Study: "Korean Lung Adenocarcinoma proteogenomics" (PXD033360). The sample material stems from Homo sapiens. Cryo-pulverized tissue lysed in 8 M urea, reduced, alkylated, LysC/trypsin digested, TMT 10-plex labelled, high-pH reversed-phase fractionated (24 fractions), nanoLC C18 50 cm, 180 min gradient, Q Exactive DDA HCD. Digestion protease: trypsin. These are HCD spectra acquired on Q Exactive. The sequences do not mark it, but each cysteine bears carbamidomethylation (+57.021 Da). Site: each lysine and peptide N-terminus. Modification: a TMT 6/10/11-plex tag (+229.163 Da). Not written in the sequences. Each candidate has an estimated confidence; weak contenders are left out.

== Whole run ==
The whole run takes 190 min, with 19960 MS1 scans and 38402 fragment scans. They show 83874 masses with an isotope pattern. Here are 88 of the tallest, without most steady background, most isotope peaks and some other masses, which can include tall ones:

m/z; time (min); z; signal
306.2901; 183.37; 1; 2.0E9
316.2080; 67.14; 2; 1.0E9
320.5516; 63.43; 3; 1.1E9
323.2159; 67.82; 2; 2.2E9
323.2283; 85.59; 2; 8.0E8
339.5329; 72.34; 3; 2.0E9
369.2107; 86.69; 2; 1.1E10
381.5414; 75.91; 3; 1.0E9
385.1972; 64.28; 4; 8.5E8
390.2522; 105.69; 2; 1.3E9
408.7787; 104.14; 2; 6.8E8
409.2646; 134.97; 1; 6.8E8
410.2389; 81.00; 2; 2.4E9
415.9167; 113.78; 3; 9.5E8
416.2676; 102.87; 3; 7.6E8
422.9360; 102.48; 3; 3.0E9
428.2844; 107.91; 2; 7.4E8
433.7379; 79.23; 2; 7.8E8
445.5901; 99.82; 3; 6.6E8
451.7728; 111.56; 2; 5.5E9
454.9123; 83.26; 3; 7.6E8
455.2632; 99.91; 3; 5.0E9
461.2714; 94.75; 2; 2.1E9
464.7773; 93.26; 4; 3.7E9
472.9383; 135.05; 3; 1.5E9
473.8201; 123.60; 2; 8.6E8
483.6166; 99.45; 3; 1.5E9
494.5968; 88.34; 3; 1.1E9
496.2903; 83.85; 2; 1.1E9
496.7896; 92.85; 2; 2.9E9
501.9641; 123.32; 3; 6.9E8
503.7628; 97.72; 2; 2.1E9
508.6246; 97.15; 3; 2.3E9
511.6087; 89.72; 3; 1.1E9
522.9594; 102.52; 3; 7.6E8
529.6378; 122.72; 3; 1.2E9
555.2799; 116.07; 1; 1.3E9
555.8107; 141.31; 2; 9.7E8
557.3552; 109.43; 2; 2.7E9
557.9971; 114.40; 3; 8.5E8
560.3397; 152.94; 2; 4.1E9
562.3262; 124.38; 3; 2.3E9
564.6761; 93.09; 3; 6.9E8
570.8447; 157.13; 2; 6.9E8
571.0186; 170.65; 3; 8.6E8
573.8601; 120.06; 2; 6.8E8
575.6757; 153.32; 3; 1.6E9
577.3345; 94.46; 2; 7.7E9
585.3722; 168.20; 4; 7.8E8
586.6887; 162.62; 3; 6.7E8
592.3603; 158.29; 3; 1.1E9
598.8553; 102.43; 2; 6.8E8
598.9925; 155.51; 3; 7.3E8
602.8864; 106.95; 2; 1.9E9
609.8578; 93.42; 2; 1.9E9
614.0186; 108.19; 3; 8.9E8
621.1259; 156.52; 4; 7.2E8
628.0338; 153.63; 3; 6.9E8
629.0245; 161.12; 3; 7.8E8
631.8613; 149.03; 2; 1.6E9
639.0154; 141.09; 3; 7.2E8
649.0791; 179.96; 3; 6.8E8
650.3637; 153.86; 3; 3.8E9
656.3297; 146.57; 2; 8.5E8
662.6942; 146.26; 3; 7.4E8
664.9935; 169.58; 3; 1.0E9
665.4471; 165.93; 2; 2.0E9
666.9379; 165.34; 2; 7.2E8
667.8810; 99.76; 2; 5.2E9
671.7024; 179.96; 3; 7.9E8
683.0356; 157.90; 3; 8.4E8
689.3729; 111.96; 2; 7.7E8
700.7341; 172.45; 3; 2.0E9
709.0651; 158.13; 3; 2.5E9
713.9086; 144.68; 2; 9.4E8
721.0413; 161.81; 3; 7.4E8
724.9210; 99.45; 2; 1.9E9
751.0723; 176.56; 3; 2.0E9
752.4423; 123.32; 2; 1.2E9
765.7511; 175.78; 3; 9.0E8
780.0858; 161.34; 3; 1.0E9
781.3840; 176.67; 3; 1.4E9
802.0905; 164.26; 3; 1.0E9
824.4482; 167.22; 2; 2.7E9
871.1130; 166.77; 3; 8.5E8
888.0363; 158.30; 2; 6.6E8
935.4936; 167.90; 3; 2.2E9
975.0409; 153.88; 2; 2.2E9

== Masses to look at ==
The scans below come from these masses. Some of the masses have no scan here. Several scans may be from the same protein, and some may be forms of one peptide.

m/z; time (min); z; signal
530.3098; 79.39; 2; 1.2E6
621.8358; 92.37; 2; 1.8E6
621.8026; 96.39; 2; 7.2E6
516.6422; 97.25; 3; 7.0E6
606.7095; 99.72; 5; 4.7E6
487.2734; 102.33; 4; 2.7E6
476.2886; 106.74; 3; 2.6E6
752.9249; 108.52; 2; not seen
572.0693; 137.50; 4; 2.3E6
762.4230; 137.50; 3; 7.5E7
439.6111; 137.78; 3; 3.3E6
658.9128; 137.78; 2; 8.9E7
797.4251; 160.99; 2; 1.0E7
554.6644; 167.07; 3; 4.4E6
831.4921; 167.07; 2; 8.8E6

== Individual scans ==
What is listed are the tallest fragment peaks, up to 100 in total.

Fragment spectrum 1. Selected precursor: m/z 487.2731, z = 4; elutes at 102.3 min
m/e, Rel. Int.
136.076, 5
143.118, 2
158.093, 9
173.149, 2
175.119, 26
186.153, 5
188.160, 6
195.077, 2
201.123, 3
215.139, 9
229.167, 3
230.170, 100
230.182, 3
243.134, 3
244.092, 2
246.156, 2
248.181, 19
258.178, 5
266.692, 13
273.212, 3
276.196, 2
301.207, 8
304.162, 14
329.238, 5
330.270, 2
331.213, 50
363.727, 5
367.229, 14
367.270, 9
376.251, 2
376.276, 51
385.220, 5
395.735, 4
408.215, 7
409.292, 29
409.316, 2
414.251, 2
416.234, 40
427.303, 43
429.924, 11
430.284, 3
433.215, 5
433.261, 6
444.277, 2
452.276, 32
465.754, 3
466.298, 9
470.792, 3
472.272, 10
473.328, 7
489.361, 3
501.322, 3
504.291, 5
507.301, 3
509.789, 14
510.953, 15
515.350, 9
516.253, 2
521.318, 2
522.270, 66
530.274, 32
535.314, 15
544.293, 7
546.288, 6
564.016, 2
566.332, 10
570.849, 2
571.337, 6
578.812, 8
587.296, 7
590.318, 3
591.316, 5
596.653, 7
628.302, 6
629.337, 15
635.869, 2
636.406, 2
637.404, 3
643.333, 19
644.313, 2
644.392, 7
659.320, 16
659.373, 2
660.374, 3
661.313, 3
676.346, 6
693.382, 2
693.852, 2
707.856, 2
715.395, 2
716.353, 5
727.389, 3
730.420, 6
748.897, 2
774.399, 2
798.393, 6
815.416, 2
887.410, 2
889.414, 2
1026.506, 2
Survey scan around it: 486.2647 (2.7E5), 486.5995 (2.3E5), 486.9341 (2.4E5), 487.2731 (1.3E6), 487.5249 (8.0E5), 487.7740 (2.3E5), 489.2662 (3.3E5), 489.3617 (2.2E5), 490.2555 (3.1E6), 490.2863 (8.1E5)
Candidate sequences: {"ADQDRLDLEERK": "99%"}
Protein: Structural maintenance of chromosomes protein 1A (SMC1A, Q14683)
Labelled peaks: 215.14 LE-CO internal, 230.17 whole tag, 243.13 LE internal, 244.09 DQ internal, 258.18 y(2)-NH3++, 266.69 y(2)++, 273.21 a(1), 301.21 b(1), 331.21 y(3)++, 376.28 y(1), 385.22 DRL internal, 395.74 y(4)++, 408.22 b(5)++, 416.23 b(2), 429.92 y(8)+++, 452.28 y(5)++, 509.79 y(6)++, 510.95 y(10)+++, 515.35 y(2)-NH3, 522.27 b(7)++, 544.29 b(3), 566.33 y(7)++, 578.81 b(8)++, 635.87 y(8)-NH3++, 643.33 b(9)++, 659.32 b(4), 693.38 y(9)-NH3++, 707.86 b(10)++, 798.39 b(5)-NH3, 815.42 b(5), 1026.51 b(7)-NH3

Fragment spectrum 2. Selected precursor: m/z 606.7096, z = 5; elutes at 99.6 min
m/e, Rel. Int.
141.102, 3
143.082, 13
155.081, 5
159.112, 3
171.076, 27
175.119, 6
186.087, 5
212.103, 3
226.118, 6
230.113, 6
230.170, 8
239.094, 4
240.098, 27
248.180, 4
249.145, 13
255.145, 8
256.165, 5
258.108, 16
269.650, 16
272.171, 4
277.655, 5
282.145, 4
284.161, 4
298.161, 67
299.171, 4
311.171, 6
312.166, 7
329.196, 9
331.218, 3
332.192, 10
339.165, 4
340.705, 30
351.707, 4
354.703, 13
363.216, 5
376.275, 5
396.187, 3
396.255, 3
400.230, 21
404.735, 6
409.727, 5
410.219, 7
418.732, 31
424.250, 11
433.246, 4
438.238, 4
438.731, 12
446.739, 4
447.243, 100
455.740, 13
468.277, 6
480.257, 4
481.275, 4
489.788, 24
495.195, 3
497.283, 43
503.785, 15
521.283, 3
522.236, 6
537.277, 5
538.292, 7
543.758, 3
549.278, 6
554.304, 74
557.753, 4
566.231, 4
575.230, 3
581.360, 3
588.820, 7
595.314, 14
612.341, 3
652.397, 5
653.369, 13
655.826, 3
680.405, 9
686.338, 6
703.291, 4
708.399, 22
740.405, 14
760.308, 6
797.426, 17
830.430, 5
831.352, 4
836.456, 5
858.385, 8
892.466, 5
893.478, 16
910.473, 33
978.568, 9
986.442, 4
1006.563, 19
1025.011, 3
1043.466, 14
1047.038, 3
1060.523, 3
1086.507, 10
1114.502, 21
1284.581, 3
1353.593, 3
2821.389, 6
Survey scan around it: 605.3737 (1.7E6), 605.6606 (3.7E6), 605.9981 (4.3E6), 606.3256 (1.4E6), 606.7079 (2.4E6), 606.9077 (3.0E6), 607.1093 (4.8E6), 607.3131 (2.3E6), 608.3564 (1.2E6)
Candidate sequences: {"GHNGLQGLP[Oxidation]GIAGHHGDQGAP[Oxidation]GSVGPAGPR": "70%"}
Protein: Collagen alpha-2(I) chain (COL1A2, P08123), if the peptide is right
Labelled peaks: 143.08 P[Oxidation]G-CO internal, 155.08 GP internal, 171.08 P[Oxidation]G internal, 175.12 y(1), 186.09 QG internal, 226.12 GPA internal, 230.17 whole tag, 240.10 P[Oxidation]GS-H2O internal, 249.15 y(5)++, 255.15 y(2)-NH3, 258.11 P[Oxidation]GS internal, 269.65 b(3)++, 272.17 y(2), 277.66 y(6)++, 284.16 GLP[Oxidation] internal, 298.16 b(4)++, 299.17 GLQ internal, 312.17 y(3)-NH3, 329.20 y(3), 354.70 b(5)++, 396.26 a(2), 400.23 y(4), 409.73 b(6)-H2O++, 410.22 b(6)-NH3++, 418.73 b(6)++, 424.25 b(2), 438.24 b(7)-H2O++, 438.73 b(7)-NH3++, 446.74 y(10)-H2O++, 447.24 b(7)++, 455.74 y(10)++, 480.26 y(5)-NH3, 497.28 y(5), 503.79 b(8)++, 537.28 y(6)-NH3, 538.29 b(3), 549.28 P[Oxidation]GIAGH internal, 554.30 y(6), 588.82 b(10)++, 595.31 b(4), 653.37 y(7), 680.41 a(5), 708.40 b(5), 740.41 y(8), 797.43 y(9), 836.46 b(6), 892.47 y(10)-H2O, 893.48 b(7), 910.47 y(10), 978.57 a(8), 1006.56 b(8), 1025.01 b(19)++, 1060.52 b(20)++

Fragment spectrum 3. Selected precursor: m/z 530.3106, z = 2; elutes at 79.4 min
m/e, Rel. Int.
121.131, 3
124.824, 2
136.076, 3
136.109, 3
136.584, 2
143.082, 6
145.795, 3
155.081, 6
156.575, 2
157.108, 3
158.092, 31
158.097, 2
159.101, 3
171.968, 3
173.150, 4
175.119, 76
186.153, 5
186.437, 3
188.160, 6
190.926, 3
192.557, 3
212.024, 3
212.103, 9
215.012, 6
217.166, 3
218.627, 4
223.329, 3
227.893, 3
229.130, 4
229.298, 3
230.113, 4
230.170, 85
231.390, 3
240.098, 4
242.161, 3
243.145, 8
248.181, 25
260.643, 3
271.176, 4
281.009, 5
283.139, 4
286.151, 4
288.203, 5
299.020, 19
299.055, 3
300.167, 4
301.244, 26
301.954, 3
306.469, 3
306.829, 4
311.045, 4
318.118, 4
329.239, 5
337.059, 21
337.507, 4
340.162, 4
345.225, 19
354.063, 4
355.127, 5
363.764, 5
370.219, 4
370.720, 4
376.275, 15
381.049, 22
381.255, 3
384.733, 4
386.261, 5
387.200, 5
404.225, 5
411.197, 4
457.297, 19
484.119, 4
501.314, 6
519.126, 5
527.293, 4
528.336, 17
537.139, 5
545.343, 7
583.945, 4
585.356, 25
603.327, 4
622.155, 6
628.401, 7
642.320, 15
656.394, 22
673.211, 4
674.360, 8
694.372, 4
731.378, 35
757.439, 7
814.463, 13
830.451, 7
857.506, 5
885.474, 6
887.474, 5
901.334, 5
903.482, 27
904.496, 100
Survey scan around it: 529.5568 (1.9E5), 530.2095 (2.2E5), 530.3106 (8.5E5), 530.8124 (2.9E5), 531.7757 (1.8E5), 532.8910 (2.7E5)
Candidate sequences: {"VGAAGATGAR": "99%"}
Protein: Collagen alpha-2(I) chain (COL1A2, P08123)
Labelled peaks: 157.11 y(1)-H2O, 158.09 y(1)-NH3, 175.12 y(1), 212.10 GAT-H2O internal, 229.13 y(2)-NH3, 230.11 GAT internal, 230.17 whole tag, 286.15 y(3)-NH3, 301.24 a(1), 329.24 b(1), 386.26 b(2), 387.20 y(4)-NH3, 404.23 y(4), 457.30 b(3), 528.34 b(4), 585.36 b(5), 603.33 y(7), 628.40 a(6), 656.39 b(6), 674.36 y(8), 731.38 y(9), 757.44 b(7), 814.46 b(8)

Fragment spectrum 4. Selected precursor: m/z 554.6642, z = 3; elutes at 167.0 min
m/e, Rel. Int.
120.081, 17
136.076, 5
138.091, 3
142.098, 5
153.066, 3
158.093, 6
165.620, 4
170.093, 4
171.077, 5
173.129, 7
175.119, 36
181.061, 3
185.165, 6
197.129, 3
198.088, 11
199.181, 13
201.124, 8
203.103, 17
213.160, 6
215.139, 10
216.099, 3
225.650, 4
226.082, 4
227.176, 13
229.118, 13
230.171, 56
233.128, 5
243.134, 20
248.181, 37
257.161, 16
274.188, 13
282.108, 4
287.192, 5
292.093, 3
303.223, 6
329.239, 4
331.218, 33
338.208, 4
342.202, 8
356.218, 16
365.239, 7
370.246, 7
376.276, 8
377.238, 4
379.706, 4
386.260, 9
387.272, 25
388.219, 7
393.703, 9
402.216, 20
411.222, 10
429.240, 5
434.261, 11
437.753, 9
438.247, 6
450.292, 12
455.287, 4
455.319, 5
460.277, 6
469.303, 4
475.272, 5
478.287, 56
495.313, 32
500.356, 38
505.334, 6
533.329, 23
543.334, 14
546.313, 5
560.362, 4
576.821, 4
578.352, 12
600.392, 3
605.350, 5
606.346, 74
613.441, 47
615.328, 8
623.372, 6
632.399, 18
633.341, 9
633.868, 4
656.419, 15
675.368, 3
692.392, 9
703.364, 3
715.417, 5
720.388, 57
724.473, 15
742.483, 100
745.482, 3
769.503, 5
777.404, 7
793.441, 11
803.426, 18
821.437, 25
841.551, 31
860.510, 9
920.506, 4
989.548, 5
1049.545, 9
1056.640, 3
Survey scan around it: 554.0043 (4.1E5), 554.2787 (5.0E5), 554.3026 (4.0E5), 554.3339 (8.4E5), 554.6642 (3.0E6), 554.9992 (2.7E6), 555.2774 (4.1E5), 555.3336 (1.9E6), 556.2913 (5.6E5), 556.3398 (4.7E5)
Candidate sequences: {"TFQNTVELIIVR": "99%"}
Protein: Erbin (ERBIN, Q96RT1)
Labelled peaks: 120.08 immonium F, 158.09 y(1)-NH3, 173.13 TV-CO internal, 175.12 y(1), 185.17 IV-CO internal, 198.09 NT-H2O internal, 199.18 LI-CO internal, 201.12 TV internal, 213.16 IV internal, 215.14 EL-CO internal, 216.10 NT internal, 227.18 LI internal, 229.12 VE internal, 230.17 whole tag, 243.13 EL internal, 257.16 y(2)-NH3, 274.19 y(2), 303.22 a(1), 331.22 b(1), 338.21 ELI-H2O internal, 342.20 VEL internal, 356.22 ELI internal, 370.25 y(3)-NH3, 387.27 y(3), 450.29 a(2), 455.29 VELI internal, 460.28 b(2)-H2O, 469.30 ELII internal, 478.29 b(2), 500.36 y(4), 578.35 a(3), 606.35 b(3), 613.44 y(5), 692.39 a(4), 703.36 b(4)-NH3, 720.39 b(4), 724.47 y(6)-H2O, 742.48 y(6), 793.44 a(5), 803.43 b(5)-H2O, 821.44 b(5), 841.55 y(7), 920.51 b(6), 1049.55 b(7), 1056.64 y(9)

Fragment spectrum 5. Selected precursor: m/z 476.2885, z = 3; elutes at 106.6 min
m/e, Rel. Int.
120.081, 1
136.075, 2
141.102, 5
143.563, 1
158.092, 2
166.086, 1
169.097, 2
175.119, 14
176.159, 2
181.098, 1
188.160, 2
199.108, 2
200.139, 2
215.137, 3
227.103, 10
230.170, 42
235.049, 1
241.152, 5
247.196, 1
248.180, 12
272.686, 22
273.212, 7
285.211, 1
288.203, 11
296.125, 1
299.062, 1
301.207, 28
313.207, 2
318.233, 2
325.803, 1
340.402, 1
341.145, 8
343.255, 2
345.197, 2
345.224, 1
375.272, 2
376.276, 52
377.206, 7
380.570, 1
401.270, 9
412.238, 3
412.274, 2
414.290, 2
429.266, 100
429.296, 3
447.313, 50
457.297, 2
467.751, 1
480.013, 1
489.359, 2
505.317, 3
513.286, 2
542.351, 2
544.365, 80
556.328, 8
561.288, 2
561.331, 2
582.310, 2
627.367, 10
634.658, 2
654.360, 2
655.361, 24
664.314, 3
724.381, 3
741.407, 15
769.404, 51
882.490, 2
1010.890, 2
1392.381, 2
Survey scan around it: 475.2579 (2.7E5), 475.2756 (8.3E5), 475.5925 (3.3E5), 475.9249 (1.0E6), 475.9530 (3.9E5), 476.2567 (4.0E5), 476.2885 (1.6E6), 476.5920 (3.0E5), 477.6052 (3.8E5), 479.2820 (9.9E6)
Candidate sequences: {"AQPENIPAK as its M+1 isotope": "99%"}
Protein: Collagen alpha-2(I) chain (COL1A2, P08123)
Labelled peaks: 141.10 PA-CO internal, 169.10 PA internal, 199.11 PE-CO internal, 227.10 PE internal, 230.17 whole tag, 272.69 y(3)++, 273.21 a(1), 301.21 b(1), 341.15 PEN internal, 376.28 y(1), 401.27 a(2), 412.24 b(2)-NH3, 429.27 b(2), 447.31 y(2), 544.37 y(3), 627.37 a(4), 655.36 b(4), 741.41 a(5), 769.40 b(5), 882.49 b(6)

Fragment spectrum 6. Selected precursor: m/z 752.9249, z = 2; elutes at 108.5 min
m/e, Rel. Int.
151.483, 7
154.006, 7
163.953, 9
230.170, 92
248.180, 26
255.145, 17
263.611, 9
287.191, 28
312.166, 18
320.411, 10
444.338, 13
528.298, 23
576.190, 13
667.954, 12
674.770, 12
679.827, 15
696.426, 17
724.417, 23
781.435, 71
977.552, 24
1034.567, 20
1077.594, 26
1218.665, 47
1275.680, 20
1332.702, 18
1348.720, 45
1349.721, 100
Candidate sequences: {"GPSGPVGPAGAVGPR": "90%"}
Protein: Collagen alpha-2(I) chain (COL1A2, P08123)
Labelled peaks: 230.17 whole tag, 255.15 y(2)-NH3, 287.19 b(1), 312.17 y(3)-NH3, 528.30 b(4), 696.43 a(6), 724.42 b(6), 781.44 b(7), 977.55 y(11), 1034.57 y(12), 1077.59 b(11), 1218.67 y(14)

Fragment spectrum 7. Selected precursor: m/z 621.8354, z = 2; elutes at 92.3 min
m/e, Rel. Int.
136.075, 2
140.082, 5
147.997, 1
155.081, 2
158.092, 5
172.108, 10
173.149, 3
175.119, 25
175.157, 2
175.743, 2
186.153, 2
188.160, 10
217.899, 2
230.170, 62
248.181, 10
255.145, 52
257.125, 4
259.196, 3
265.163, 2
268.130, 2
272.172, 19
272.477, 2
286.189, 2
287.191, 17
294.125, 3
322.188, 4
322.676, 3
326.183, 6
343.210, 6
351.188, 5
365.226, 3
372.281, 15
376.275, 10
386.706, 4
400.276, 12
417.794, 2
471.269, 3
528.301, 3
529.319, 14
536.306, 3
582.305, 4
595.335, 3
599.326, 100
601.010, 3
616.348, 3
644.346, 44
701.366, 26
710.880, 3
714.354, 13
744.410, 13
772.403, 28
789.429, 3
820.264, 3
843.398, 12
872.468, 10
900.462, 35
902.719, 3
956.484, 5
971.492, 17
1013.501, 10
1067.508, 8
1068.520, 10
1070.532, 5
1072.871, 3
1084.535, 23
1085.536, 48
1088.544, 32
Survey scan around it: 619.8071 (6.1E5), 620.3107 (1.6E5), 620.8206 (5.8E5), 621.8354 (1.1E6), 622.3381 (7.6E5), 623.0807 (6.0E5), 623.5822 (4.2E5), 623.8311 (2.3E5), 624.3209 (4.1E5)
Candidate sequences: {"GIEDGAQAPR": "99%"}
Protein: Membrane-associated phosphatidylinositol transfer protein 1 (PITPNM1, O00562)
Labelled peaks: 158.09 y(1)-NH3, 175.12 y(1), 230.17 whole tag, 255.15 y(2)-NH3, 257.13 GAQ internal, 259.20 a(1), 272.17 y(2), 287.19 b(1), 326.18 y(3)-NH3, 343.21 y(3), 372.28 a(2), 400.28 b(2), 471.27 y(4), 529.32 b(3), 582.31 y(6)-NH3, 599.33 y(6), 616.35 a(4), 644.35 b(4), 701.37 b(5), 714.35 y(7), 744.41 a(6), 772.40 b(6), 843.40 y(8), 872.47 a(7), 900.46 b(7), 956.48 y(9), 971.49 b(8)

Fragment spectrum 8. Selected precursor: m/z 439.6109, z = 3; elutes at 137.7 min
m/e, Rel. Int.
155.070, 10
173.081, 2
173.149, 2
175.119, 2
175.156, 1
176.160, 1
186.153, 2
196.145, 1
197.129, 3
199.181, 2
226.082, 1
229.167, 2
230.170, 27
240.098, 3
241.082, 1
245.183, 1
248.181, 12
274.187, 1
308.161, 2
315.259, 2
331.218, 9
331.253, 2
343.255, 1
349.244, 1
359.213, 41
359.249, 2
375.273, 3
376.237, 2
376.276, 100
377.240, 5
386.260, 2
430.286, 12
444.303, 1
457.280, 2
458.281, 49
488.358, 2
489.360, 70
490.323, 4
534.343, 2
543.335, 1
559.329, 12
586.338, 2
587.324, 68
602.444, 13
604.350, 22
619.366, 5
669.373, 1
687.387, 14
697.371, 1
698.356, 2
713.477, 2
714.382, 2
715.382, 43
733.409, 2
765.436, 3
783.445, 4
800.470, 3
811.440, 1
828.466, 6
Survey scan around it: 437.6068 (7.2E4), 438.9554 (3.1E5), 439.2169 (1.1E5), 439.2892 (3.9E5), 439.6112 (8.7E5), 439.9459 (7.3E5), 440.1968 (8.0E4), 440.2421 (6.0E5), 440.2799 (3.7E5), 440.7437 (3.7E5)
Candidate sequences: {"EVEQLIK": "99%"}
Protein: Proteasome subunit alpha type-4 (PSMA4, P25789)
Labelled peaks: 230.17 whole tag, 245.18 y(2)++, 331.22 a(1), 359.21 b(1), 359.25 y(1)-NH3, 376.28 y(1), 430.29 a(2), 458.28 b(2), 489.36 y(2), 559.33 a(3), 587.32 b(3), 602.44 y(3), 687.39 a(4), 697.37 b(4)-H2O, 698.36 b(4)-NH3, 713.48 y(4)-NH3, 715.38 b(4), 800.47 a(5), 811.44 b(5)-NH3, 828.47 b(5)

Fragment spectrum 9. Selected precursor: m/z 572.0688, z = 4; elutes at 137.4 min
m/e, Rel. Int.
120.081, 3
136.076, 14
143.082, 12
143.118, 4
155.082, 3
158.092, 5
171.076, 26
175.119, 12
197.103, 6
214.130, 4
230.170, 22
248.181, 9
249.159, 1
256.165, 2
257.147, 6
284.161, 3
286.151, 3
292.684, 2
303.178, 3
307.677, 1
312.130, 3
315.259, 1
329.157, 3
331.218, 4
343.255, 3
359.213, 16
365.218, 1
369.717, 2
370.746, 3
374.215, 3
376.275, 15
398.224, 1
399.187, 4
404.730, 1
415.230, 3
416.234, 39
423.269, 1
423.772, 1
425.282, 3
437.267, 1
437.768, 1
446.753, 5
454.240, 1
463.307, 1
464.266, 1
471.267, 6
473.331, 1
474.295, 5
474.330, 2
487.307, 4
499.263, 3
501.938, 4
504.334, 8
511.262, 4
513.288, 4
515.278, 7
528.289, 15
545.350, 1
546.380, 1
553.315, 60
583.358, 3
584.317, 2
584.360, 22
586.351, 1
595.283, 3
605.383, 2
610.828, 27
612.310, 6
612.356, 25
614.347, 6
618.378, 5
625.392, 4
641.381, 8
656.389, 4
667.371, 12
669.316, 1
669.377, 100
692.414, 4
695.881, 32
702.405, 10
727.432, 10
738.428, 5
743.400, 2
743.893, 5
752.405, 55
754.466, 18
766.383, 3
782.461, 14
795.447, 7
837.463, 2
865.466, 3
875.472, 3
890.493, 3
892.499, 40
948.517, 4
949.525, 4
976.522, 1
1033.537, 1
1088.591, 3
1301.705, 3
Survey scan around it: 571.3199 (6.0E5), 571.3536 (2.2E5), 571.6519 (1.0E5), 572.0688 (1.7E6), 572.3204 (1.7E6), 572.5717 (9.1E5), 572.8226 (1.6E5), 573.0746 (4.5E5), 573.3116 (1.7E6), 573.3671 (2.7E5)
Candidate sequences: {"EGPVGLP[Oxidation]GIDGRPGPIGPAGAR": "90%"}
Protein: Collagen alpha-2(I) chain (COL1A2, P08123)
Labelled peaks: 143.08 P[Oxidation]G-CO internal, 155.08 GP internal, 158.09 y(1)-NH3, 171.08 P[Oxidation]G internal, 175.12 y(1), 214.13 GR internal, 230.17 whole tag, 284.16 GLP[Oxidation] internal, 286.15 y(3)-NH3, 303.18 y(3), 329.16 DGR internal, 331.22 a(1), 359.21 b(1), 365.22 PGPI internal, 369.72 y(8)++, 374.22 y(4), 398.22 y(9)++, 399.19 P[Oxidation]GID internal, 416.23 b(2), 446.75 y(10)++, 454.24 y(5)-NH3, 471.27 y(5), 501.94 y(16)+++, 511.26 y(6)-NH3, 513.29 b(3), 528.29 y(6), 553.32 y(12)++, 584.36 a(4), 610.83 y(13)++, 612.31 P[Oxidation]GIDGR internal, 612.36 b(4), 641.38 a(5), 667.37 y(14)++, 669.38 b(5), 695.88 y(15)++, 738.43 y(8), 743.40 y(16)-H2O++, 743.89 y(16)-NH3++, 752.41 y(16)++, 754.47 a(6), 782.46 b(6), 795.45 y(9), 837.46 y(18)++, 875.47 y(10)-NH3, 892.50 y(10), 1088.59 y(12)-NH3

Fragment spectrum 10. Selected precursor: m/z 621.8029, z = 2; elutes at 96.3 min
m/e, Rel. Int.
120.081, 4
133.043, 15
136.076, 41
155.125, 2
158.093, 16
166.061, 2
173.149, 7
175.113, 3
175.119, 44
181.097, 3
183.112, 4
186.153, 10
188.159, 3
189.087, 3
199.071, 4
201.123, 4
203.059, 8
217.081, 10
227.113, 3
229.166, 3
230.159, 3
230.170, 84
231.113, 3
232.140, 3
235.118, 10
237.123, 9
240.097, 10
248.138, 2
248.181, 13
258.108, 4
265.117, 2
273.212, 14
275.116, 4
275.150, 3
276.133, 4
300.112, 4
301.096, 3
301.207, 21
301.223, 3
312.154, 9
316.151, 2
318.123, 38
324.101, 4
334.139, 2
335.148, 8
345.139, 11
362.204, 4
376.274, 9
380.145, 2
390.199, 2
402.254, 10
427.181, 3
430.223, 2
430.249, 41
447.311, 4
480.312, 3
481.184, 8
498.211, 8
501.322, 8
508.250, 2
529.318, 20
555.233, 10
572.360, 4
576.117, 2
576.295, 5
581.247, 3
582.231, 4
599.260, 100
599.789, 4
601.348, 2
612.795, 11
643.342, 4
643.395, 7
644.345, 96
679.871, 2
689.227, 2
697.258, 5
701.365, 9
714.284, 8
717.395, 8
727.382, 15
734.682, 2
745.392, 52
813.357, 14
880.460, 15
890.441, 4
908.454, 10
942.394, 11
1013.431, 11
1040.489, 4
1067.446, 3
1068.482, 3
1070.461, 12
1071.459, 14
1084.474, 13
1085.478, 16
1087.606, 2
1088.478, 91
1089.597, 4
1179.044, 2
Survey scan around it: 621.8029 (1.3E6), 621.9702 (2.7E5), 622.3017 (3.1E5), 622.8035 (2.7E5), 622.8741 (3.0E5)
Candidate sequences: {"AEVDTYCR": "99%"}
Protein: HLA class II histocompatibility antigen, DR beta 4 chain (HLA-DRB4, P13762)
Labelled peaks: 133.04 immonium C(cam), 136.08 immonium Y, 158.09 y(1)-NH3, 175.12 y(1), 189.09 DT-CO internal, 199.07 DT-H2O internal, 217.08 DT internal, 230.17 whole tag, 237.12 TY-CO internal, 265.12 TY internal, 273.21 a(1), 301.21 b(1), 316.15 VDT internal, 318.12 y(2)-NH3, 324.10 YC internal, 335.15 y(2), 380.15 DTY internal, 402.25 a(2), 430.25 b(2), 481.18 y(3)-NH3, 498.21 y(3), 501.32 a(3), 529.32 b(3), 581.25 y(4)-H2O, 582.23 y(4)-NH3, 599.26 y(4), 612.80 precursor-H2O++, 644.35 b(4), 697.26 y(5)-NH3, 714.28 y(5), 717.40 a(5), 727.38 b(5)-H2O, 745.39 b(5), 813.36 y(6), 880.46 a(6), 890.44 b(6)-H2O, 908.45 b(6), 942.39 y(7), 1040.49 a(7), 1068.48 b(7)

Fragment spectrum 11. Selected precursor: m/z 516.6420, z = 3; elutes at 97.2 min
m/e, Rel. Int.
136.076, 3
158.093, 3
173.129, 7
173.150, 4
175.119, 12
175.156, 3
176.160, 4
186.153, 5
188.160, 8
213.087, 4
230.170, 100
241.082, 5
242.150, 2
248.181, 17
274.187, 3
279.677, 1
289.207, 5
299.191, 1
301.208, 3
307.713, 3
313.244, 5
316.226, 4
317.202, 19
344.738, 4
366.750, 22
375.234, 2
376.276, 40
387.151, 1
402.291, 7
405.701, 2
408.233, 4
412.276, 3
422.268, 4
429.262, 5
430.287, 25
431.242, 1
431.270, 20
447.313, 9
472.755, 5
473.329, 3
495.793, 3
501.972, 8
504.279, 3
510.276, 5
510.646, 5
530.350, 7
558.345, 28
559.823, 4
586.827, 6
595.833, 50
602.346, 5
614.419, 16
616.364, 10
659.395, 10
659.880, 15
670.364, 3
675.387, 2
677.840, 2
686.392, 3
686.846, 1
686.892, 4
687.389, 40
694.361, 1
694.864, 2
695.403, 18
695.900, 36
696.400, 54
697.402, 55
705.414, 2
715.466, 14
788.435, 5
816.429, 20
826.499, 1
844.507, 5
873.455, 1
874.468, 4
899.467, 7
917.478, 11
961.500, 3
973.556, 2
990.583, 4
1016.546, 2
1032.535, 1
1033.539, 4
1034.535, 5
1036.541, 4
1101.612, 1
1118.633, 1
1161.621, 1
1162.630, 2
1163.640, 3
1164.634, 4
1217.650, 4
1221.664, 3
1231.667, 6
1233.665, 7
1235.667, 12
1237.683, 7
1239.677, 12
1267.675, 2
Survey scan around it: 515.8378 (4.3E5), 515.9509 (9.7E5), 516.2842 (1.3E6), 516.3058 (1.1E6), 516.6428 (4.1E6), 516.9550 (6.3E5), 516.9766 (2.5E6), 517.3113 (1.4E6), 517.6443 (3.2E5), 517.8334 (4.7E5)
Candidate sequences: {"SLQEETVRK": "99%"}
Protein: Collagen alpha-2(I) chain (COL1A2, P08123)
Labelled peaks: 230.17 whole tag, 289.21 a(1), 307.71 y(3)-NH3++, 316.23 y(3)++, 317.20 b(1), 366.75 y(4)++, 376.28 y(1), 387.15 QEE internal, 402.29 a(2), 412.28 b(2)-H2O, 422.27 y(5)-H2O++, 430.29 b(2), 431.27 y(5)++, 495.79 y(6)++, 530.35 a(3), 558.35 b(3), 559.82 y(7)++, 586.83 b(8)++, 614.42 y(3)-NH3, 616.36 y(8)++, 659.40 a(4), 670.36 b(4)-NH3, 687.39 b(4), 715.47 y(4)-NH3, 788.44 a(5), 816.43 b(5), 844.51 y(5)-NH3, 899.47 b(6)-H2O, 917.48 b(6), 973.56 y(6)-NH3, 990.58 y(6), 1016.55 b(7), 1101.61 y(7)-NH3, 1118.63 y(7)

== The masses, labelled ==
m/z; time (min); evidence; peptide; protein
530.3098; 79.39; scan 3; VGAAGATGAR; COL1A2
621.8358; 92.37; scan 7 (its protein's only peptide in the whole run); GIEDGAQAPR; PITPNM1 (rests on one peptide)
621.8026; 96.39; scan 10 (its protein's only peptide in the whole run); AEVDTYCR; HLA-DRB4 (rests on one peptide)
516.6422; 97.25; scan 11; SLQEETVRK; COL1A2
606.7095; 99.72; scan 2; GHNGLQGLP[Oxidation]GIAGHHGDQGAP[Oxidation]GSVGPAGPR (uncertain); COL1A2, if the peptide is right
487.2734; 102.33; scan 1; ADQDRLDLEERK; SMC1A
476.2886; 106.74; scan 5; AQPENIPAK as its M+1 isotope; COL1A2
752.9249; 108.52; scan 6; GPSGPVGPAGAVGPR; COL1A2
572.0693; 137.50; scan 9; EGPVGLP[Oxidation]GIDGRPGPIGPAGAR; COL1A2
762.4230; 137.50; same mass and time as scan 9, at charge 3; EGPVGLP[Oxidation]GIDGRPGPIGPAGAR; COL1A2
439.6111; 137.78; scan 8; EVEQLIK; PSMA4
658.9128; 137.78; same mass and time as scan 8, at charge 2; EVEQLIK; PSMA4
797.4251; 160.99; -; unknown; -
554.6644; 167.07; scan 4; TFQNTVELIIVR; ERBIN
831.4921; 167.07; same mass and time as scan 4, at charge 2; TFQNTVELIIVR; ERBIN

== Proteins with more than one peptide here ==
- Scans 3, 5, 6, 9 and 11: 5 peptides of Collagen alpha-2(I) chain (COL1A2, P08123). These scans cover residues 24-32, 333-342, 465-486, 982-996 and 1206-1214 of its 1366 residues. Scan 2 may belong here too.